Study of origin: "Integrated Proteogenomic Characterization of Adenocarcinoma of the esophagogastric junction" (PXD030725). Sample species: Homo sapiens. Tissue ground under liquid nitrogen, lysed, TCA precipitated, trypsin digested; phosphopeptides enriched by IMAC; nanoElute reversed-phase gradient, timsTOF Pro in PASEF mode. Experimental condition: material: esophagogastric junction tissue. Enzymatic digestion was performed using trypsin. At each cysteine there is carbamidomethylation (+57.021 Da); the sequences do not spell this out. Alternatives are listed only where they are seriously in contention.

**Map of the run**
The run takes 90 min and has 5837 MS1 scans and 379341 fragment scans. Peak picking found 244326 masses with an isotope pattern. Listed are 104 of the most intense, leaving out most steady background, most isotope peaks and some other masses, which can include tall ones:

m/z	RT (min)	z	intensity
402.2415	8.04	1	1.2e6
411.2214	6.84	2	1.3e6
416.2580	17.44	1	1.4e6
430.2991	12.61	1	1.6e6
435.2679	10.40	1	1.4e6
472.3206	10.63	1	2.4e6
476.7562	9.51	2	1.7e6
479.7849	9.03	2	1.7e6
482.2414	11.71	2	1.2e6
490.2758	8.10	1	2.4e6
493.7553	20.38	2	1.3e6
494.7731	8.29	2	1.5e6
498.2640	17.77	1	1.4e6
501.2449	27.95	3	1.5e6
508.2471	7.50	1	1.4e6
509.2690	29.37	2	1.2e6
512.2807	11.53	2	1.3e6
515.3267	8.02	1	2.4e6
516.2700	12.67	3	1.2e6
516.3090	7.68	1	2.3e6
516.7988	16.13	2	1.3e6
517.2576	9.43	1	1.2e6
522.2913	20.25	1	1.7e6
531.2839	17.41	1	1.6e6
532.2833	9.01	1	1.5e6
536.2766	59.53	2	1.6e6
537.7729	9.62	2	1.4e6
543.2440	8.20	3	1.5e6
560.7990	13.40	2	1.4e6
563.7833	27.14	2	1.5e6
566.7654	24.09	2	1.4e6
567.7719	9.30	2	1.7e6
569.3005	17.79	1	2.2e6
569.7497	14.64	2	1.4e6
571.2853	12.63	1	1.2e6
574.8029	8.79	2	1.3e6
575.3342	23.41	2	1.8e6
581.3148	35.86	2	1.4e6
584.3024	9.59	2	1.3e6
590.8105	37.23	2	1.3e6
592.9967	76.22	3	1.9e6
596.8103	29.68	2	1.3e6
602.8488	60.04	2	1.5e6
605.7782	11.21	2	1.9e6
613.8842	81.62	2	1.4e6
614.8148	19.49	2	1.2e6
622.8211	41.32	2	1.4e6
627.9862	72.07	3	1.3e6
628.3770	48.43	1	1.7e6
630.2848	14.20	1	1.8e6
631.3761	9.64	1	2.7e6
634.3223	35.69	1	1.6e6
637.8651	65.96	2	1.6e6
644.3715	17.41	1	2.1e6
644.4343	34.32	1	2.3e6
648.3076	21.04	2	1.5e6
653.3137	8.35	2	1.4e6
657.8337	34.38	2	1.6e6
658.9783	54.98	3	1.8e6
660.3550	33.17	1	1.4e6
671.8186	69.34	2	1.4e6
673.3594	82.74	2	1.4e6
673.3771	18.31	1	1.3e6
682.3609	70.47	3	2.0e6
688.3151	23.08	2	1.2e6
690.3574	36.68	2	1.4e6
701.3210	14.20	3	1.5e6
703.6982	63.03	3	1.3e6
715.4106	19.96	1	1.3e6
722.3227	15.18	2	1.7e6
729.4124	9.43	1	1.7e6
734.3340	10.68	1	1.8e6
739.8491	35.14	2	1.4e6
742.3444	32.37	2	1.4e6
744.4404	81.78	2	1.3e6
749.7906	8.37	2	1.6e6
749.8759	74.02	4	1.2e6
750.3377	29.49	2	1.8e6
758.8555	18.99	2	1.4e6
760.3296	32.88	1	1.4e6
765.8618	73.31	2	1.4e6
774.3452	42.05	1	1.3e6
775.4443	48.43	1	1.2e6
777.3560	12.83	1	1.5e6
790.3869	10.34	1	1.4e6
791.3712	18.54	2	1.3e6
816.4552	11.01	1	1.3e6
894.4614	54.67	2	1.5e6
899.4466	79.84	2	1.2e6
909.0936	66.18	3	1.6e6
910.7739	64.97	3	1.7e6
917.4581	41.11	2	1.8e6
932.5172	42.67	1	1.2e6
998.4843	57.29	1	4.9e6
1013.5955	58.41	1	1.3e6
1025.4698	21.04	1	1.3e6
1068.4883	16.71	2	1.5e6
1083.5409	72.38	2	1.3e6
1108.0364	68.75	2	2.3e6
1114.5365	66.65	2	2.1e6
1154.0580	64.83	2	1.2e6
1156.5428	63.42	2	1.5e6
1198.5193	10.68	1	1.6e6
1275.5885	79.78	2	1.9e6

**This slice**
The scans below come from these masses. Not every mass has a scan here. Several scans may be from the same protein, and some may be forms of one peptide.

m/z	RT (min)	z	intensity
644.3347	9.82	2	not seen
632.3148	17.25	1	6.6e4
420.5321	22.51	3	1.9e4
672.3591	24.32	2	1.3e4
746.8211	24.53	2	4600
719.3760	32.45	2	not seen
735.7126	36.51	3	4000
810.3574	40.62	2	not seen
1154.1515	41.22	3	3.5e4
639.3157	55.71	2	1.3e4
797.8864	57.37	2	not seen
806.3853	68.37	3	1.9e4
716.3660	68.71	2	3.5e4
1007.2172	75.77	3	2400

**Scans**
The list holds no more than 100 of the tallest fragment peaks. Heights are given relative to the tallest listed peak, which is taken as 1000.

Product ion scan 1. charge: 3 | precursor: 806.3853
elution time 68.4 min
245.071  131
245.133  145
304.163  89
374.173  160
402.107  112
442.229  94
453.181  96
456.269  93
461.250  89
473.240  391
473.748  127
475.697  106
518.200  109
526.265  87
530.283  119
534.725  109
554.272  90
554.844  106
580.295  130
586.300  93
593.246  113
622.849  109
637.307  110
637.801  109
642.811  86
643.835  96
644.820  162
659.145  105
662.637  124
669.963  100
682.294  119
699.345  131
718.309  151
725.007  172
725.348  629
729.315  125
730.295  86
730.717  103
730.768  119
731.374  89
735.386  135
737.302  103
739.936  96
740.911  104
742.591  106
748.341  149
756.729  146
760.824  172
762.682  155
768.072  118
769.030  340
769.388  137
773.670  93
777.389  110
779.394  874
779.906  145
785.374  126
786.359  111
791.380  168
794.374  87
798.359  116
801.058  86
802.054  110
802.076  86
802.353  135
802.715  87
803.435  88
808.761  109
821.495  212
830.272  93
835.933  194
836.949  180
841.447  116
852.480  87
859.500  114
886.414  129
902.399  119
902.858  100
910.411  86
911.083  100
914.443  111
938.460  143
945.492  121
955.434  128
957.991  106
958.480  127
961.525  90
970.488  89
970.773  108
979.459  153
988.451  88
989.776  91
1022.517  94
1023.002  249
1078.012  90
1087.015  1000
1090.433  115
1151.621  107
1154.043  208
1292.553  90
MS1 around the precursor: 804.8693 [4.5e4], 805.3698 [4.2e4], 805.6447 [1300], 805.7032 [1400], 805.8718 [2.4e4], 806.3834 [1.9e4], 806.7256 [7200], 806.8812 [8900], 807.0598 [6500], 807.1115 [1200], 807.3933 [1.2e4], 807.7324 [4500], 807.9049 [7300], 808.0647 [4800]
What each peak is:
245.133: b2
304.163: y2
374.173: b3
779.394: y13 2+
835.933: y14 2+
957.991: y16 2+
1022.517: y17 2+
1078.012: y18-H2O 2+
1087.015: y18 2+
Candidate peptides: {"LMEEDELPSWIIKDDAEVER": "90%"}

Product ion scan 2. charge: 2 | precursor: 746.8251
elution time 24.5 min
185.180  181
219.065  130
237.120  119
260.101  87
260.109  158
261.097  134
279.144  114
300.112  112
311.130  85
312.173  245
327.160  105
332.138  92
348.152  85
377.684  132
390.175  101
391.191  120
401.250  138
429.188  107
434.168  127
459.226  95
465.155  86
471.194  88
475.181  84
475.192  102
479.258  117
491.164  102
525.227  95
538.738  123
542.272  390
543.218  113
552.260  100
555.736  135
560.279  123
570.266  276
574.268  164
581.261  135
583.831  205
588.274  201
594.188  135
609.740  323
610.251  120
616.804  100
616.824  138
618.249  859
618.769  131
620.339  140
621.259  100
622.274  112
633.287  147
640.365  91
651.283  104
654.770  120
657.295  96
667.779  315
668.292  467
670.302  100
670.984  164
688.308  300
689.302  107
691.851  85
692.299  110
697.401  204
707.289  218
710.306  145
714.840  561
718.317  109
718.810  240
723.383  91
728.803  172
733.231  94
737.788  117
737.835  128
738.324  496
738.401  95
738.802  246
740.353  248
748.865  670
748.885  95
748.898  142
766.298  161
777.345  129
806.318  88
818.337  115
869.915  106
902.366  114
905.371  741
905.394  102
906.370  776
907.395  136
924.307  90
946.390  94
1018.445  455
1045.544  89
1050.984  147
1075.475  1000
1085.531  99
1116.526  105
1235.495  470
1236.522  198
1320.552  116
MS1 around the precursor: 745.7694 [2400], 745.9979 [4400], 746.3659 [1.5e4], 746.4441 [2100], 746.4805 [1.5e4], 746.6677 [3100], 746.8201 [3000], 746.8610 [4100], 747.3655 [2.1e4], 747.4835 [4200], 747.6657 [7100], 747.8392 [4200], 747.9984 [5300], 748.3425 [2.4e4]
What each peak is:
312.173: y2
475.192: b5
560.279: a6
570.266: b6-H2O
574.268: y4
588.274: b6
609.740: y10-NH3 2+
618.249: y10 2+
667.779: y11 2+
670.302: y5-H2O
688.308: y5
718.317: y12 2+
905.371: y7
906.370: y7 M+1
1018.445: y8
1075.475: y9
1235.495: y10
Candidate peptides: {"GTVCGLCGNFDHR": "99%"}

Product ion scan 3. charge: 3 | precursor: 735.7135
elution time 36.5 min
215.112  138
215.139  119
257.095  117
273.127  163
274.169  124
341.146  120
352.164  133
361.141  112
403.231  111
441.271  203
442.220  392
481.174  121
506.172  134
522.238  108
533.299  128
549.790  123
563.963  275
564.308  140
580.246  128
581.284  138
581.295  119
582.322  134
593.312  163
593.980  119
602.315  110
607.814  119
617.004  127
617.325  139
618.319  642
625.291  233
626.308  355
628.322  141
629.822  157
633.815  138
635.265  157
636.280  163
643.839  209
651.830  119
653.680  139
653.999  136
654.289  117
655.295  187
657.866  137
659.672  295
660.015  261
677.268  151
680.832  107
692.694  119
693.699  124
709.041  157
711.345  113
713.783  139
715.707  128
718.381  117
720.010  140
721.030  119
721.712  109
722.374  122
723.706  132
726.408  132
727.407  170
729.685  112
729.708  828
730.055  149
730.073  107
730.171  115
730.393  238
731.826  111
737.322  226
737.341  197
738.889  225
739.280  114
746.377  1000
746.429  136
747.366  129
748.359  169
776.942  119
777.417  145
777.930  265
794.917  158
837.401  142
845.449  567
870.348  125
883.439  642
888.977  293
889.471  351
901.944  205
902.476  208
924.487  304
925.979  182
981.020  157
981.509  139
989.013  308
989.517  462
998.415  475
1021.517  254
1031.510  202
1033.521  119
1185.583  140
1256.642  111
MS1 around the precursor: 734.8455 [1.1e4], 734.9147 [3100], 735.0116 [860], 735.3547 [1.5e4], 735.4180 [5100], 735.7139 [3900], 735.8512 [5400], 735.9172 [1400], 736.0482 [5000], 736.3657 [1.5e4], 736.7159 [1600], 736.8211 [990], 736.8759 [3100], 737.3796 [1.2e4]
What each peak is:
403.231: y3
442.220: y7 2+
618.319: y5
628.322: y11 2+
659.672: y18 3+
692.694: y19 3+
729.708: parent-H2O 3+
730.393: b14 2+
746.377: y6
748.359: b7-H2O
837.401: b8
845.449: y15 2+
883.439: y7
888.977: y16 2+
889.471: y16 2+ M+1
901.944: b17 2+
924.487: y17 2+
989.013: y18 2+
989.517: y18 2+ M+1
1021.517: b10
Candidate peptides: {"EVEASHLALATSIHQSQLDR": "99%"}

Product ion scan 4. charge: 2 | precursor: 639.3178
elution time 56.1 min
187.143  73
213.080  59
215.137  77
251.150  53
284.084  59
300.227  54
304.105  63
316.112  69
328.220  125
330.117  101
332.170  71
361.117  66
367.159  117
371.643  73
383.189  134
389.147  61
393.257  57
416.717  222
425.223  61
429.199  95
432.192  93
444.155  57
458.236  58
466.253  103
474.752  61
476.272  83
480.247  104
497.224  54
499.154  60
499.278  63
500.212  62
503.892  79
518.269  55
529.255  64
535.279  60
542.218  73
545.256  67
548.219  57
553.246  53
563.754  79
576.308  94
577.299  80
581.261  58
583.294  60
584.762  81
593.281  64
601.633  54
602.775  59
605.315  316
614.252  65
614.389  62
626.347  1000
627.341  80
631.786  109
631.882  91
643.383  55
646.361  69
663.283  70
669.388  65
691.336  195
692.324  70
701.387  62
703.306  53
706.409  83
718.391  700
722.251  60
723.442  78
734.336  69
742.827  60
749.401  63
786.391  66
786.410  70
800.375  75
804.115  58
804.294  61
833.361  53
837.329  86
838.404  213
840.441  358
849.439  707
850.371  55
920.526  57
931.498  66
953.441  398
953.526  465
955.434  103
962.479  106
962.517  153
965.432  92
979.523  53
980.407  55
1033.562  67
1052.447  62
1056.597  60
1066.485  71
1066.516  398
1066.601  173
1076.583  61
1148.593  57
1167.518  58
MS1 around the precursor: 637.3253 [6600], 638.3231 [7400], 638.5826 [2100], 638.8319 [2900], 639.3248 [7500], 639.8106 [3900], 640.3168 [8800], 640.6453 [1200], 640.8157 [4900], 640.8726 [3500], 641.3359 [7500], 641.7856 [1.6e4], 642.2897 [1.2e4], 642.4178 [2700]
What each peak is:
316.112: b3
425.223: y7 2+
429.199: b4
476.272: y4
605.315: y5
718.391: y6
849.439: y7
962.517: y8
1033.562: y9
1148.593: y10
Candidate peptides: {"EDALMLELDTK": "99%"}

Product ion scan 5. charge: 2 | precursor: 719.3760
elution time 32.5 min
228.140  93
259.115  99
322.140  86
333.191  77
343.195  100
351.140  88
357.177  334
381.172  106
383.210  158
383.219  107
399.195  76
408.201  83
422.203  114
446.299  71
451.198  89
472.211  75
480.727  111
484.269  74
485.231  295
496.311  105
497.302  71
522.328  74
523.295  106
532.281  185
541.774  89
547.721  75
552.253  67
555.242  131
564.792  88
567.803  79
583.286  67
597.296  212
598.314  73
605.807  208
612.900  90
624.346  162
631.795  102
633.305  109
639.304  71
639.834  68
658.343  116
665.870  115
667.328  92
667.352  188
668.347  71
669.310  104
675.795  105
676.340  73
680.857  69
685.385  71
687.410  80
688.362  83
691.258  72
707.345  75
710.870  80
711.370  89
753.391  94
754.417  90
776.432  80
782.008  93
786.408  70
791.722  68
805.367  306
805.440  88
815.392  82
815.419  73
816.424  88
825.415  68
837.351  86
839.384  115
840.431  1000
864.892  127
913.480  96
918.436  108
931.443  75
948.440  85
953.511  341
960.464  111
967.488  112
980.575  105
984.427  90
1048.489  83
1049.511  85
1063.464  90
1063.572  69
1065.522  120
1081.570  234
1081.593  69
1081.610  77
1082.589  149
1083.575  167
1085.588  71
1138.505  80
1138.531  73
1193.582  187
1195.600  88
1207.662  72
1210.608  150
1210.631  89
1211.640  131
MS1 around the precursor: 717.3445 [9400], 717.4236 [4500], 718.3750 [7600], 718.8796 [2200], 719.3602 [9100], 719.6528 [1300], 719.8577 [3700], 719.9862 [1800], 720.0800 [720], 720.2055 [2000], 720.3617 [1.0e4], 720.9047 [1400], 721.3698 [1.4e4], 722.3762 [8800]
What each peak is:
357.177: b3
383.219: y3
484.269: internal LEQI
485.231: b4
532.281: y9-H2O 2+
597.296: y10-NH3 2+
598.314: b5
605.807: y10 2+
624.346: y5
667.352: b6-H2O
710.870: parent-NH3 2+
711.370: parent-NH3 2+ M+1
753.391: y6
840.431: y7
953.511: y8
1063.572: y9-H2O
1081.570: y9
1193.582: y10-NH3
1210.608: y10
Candidate peptides: {"NLEQISEQIHAR": "99%"}

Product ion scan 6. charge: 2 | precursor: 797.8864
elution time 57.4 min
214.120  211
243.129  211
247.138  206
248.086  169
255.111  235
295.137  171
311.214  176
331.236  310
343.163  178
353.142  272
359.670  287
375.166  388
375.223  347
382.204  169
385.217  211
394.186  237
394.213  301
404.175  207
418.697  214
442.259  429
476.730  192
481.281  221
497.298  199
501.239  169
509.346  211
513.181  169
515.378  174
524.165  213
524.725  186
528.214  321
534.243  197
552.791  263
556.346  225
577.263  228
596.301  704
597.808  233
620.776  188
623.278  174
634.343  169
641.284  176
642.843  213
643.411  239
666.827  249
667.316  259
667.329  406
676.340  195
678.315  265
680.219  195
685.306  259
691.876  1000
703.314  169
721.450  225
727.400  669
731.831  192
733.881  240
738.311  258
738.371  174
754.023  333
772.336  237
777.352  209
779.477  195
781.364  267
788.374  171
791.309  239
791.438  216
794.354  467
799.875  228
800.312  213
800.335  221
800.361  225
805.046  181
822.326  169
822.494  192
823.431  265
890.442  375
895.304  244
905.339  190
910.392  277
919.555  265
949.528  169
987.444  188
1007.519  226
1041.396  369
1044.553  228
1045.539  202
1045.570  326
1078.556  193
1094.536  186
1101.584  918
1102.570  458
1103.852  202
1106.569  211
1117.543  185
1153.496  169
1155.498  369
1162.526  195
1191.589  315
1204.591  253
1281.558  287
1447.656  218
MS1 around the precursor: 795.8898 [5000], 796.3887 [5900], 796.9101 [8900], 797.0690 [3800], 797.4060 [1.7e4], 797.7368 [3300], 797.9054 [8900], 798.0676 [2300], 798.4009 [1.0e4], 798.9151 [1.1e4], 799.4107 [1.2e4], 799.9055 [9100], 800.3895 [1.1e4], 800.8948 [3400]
What each peak is:
375.223: y3
442.259: b4
577.263: y9 2+
641.284: y10 2+
794.354: y6
1153.496: y9
1281.558: y10
Candidate peptides: {"LISQLMDCCVDIK": "90%"}

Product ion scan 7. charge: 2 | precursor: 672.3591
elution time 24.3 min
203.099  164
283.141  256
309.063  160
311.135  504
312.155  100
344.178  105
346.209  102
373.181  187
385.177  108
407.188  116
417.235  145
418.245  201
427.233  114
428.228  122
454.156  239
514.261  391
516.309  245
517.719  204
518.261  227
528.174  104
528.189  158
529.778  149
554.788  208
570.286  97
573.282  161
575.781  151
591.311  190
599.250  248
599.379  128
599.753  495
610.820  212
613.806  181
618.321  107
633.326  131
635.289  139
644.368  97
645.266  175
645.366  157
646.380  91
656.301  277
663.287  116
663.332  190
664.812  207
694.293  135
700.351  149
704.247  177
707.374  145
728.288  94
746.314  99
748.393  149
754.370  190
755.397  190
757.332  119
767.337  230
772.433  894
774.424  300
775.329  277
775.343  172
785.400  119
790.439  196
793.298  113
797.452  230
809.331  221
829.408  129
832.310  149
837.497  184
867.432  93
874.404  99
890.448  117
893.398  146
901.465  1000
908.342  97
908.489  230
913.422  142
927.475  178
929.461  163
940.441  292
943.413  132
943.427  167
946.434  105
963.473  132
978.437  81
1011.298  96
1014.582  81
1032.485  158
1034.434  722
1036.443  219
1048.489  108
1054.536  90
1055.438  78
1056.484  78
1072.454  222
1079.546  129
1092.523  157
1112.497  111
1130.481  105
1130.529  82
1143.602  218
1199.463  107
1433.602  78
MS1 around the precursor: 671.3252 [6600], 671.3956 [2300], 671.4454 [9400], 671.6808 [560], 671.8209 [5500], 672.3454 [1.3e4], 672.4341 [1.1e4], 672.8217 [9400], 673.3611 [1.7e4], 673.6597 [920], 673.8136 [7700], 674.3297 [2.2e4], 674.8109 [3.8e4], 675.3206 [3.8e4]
What each peak is:
312.155: b3-H2O
346.209: y3
516.309: y5
644.368: y6
700.351: b6
755.397: y7-NH3
772.433: y7
901.465: y8
927.475: b8
1143.602: y10
Candidate peptides: {"VTELEQQVAQAK": "99%"}

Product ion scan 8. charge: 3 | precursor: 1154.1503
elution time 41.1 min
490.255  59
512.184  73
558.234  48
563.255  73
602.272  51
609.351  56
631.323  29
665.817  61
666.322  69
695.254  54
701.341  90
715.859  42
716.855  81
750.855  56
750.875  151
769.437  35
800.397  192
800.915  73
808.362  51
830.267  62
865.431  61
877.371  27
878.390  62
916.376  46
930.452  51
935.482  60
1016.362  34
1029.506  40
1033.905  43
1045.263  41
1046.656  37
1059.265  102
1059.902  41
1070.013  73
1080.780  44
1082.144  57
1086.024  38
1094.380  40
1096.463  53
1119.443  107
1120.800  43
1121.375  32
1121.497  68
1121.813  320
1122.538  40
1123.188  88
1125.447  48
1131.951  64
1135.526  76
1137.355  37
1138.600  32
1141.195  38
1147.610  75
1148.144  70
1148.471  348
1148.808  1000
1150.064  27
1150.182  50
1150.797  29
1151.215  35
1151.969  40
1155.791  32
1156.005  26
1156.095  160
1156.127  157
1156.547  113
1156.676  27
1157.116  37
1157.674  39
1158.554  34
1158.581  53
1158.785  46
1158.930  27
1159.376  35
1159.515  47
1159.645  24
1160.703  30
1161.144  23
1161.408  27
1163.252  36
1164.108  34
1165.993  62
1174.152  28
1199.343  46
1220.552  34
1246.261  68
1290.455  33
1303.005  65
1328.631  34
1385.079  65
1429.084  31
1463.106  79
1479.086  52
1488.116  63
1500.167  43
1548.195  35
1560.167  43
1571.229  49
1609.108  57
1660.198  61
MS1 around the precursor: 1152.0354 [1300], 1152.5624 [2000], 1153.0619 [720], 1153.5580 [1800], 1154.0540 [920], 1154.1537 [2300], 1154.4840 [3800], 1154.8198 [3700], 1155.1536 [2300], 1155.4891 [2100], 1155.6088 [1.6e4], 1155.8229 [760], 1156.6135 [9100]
What each peak is: none made
Candidate peptides: unidentified

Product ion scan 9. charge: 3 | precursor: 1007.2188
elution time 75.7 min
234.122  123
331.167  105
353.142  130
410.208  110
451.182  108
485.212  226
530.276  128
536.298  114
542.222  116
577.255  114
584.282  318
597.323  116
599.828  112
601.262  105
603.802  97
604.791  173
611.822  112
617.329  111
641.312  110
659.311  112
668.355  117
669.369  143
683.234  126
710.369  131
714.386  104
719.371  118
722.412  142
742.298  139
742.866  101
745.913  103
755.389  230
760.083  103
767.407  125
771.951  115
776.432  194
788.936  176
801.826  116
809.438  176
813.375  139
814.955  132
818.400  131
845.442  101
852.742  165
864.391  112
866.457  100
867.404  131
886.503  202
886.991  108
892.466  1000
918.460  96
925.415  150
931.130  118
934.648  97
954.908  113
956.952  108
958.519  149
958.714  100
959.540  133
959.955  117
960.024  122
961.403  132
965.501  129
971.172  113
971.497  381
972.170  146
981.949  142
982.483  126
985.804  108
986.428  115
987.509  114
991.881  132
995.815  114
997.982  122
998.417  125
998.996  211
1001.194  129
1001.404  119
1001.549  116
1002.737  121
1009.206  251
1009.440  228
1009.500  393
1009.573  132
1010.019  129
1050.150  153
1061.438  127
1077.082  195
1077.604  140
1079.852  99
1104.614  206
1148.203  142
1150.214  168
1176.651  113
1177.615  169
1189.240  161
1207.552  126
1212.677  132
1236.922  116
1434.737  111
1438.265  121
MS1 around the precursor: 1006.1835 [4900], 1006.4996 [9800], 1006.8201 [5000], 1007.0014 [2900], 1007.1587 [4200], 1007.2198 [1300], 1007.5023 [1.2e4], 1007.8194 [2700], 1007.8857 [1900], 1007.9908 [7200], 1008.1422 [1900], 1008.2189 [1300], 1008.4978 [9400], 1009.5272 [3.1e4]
What each peak is:
597.323: b6
668.355: b7
755.389: b8
788.936: y15 2+
886.503: b17 2+
958.519: y18 2+
987.509: b10-H2O
1001.194: parent-H2O 3+
1001.549: parent-NH3 3+
1104.614: b11
1176.651: y22 2+
Candidate peptides: {"GPELSLASIHVPLESIKPSSALPVTAYDK": "60%", "another sequence or form": "40%"}

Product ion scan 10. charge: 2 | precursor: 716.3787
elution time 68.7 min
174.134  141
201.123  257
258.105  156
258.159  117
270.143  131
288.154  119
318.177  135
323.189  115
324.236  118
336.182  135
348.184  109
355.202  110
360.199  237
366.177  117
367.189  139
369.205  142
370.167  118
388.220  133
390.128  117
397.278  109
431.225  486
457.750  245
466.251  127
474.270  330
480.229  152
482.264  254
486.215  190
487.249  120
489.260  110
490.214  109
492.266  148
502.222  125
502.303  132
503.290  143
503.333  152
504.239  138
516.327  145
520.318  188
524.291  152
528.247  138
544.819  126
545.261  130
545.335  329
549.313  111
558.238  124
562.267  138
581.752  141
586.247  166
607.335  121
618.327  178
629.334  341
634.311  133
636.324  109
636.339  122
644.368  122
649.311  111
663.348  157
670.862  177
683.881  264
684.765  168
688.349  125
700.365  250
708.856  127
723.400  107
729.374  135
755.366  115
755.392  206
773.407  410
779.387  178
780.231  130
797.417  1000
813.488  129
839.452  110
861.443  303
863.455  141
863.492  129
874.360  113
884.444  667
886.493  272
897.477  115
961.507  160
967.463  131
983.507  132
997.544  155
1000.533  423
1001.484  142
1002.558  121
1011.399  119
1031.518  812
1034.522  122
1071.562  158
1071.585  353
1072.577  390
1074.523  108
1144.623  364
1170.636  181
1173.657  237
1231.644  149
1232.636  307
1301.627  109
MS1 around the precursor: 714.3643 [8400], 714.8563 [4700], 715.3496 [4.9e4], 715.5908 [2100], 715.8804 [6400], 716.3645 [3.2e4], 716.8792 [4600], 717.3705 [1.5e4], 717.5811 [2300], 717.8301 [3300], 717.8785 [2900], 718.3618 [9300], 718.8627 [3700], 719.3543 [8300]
What each peak is:
201.123: b2
270.143: b3-H2O
288.154: b3
482.264: y4
629.334: y5
700.365: y6
797.417: y7
884.444: y8
1031.518: y9
1144.623: y10
1231.644: y11
Candidate peptides: {"TVSLFSPAFYTAK": "99%"}

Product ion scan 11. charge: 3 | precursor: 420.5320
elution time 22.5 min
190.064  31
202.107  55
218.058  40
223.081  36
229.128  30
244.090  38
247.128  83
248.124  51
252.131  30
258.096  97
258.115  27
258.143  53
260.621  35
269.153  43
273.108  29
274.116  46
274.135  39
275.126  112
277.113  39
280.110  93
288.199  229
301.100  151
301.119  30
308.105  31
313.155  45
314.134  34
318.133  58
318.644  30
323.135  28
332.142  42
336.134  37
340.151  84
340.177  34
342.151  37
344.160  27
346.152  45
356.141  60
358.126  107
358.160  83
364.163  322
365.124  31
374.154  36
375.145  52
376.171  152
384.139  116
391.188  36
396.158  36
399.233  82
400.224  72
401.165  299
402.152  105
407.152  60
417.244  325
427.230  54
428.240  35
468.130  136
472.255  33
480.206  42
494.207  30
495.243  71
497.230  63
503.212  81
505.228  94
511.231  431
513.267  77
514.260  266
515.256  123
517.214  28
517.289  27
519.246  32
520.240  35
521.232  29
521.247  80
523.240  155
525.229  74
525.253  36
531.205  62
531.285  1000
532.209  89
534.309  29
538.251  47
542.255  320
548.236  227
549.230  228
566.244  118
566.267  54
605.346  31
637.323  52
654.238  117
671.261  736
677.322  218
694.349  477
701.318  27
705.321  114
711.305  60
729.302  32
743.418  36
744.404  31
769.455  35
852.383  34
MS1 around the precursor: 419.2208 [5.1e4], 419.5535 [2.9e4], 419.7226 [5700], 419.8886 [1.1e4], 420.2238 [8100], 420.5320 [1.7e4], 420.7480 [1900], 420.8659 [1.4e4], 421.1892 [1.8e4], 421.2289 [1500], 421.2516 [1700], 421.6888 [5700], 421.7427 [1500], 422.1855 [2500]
What each peak is: none made
Candidate peptides: no peptide assigned

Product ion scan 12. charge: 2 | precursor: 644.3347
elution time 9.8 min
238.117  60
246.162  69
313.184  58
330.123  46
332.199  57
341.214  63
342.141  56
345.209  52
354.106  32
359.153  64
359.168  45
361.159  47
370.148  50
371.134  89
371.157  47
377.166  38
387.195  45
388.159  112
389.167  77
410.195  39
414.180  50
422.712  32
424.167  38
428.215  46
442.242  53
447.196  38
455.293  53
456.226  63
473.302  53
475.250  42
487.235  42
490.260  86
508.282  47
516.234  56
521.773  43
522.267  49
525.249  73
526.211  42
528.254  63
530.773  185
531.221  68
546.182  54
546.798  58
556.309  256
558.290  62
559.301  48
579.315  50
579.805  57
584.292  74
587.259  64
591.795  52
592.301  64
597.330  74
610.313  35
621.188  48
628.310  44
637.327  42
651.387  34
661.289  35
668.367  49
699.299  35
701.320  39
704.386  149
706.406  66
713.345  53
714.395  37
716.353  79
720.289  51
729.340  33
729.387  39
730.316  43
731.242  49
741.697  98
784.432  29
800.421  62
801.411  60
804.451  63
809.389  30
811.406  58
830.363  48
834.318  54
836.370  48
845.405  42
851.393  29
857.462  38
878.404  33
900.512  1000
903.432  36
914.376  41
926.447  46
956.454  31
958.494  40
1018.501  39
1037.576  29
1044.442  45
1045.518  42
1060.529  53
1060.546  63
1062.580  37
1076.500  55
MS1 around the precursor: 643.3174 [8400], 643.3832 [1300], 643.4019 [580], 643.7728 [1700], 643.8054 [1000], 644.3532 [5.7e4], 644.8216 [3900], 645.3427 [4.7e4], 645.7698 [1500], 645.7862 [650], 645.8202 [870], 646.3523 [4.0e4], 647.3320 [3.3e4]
What each peak is:
313.184: internal SKP
345.209: y3
370.148: b3-H2O
371.134: b3-NH3
388.159: b3
414.180: internal CPVG
442.242: y9-NH3 2+
455.293: y4-H2O
473.302: y4
521.773: y10-H2O 2+
522.267: y10-NH3 2+
530.773: y10 2+
584.292: b5
704.386: y7
900.512: y9
926.447: b9-NH3
1060.546: y10
Candidate peptides: {"NLCPVGSSKPTK": "90%"}

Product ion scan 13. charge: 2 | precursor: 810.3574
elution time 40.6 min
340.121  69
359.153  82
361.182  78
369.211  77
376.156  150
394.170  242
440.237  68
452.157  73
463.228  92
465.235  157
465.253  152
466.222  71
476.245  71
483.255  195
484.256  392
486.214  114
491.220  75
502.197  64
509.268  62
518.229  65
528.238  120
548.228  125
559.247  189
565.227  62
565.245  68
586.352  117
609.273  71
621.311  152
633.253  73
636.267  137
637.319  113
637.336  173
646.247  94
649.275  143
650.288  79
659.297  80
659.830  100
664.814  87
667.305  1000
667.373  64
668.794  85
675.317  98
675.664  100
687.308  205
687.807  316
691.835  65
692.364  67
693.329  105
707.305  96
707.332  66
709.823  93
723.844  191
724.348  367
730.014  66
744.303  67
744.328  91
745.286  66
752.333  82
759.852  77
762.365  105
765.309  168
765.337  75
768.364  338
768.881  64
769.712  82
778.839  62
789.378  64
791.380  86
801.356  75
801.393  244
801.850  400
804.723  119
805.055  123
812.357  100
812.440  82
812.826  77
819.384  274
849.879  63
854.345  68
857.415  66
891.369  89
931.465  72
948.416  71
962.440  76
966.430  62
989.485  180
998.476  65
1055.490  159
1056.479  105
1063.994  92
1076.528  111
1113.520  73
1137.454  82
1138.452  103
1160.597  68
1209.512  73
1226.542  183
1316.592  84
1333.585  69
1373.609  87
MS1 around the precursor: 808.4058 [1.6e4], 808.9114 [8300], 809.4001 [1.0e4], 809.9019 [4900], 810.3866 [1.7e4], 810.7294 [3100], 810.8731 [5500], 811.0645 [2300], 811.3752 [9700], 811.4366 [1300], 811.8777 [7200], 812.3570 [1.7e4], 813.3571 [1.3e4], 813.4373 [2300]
What each peak is:
369.211: b4
394.170: y4
465.253: b5-H2O
466.222: b5-NH3
483.255: b5
502.197: internal PGMSE
509.268: internal PISNP
565.245: y6
636.267: y7
637.336: b7
765.309: y8
768.364: b8
801.356: parent-H2O 2+
801.850: parent-NH3 2+
966.430: b10-H2O
1055.490: b11
1137.454: y12
1138.452: y12 M+1
1209.512: b13-NH3
1226.542: b13
1373.609: b14
Candidate peptides: {"APISNPGMSEAGNFGGN": "99%"}

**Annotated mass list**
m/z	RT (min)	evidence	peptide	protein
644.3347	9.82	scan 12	NLCPVGSSKPTK	SBNO1
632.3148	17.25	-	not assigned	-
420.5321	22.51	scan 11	not assigned	-
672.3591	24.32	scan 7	VTELEQQVAQAK	SH3BP5L
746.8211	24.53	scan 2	GTVCGLCGNFDHR	MUC2
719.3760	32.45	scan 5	NLEQISEQIHAR	SH3BP5L
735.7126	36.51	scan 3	EVEASHLALATSIHQSQLDR	TRAF1
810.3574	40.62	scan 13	APISNPGMSEAGNFGGN	RPA2
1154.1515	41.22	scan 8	not assigned	-
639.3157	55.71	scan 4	EDALMLELDTK	MUC2
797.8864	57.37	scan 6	LISQLMDCCVDIK	ORC3
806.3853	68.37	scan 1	LMEEDELPSWIIKDDAEVER	SMARCA2 (or a close relative)
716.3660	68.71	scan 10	TVSLFSPAFYTAK	TRAF1
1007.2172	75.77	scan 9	GPELSLASIHVPLESIKPSSALPVTAYDK (uncertain)	GGA3, if the peptide is right

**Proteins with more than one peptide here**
- Scans 2 and 4: 2 peptides of Mucin-2 (MUC2, Q02817). These scans cover residues 150-160 and 986-998 of its 5289 residues.
- Scans 3 and 10: 2 peptides of TNF receptor-associated factor 1 (TRAF1, Q13077). These scans cover residues 207-226 and 288-300 of its 416 residues.
- Scans 5 and 7: 2 peptides of SH3 domain-binding protein 5-like (SH3BP5L, Q7L8J4). These scans cover residues 243-254 and 263-274 of its 393 residues.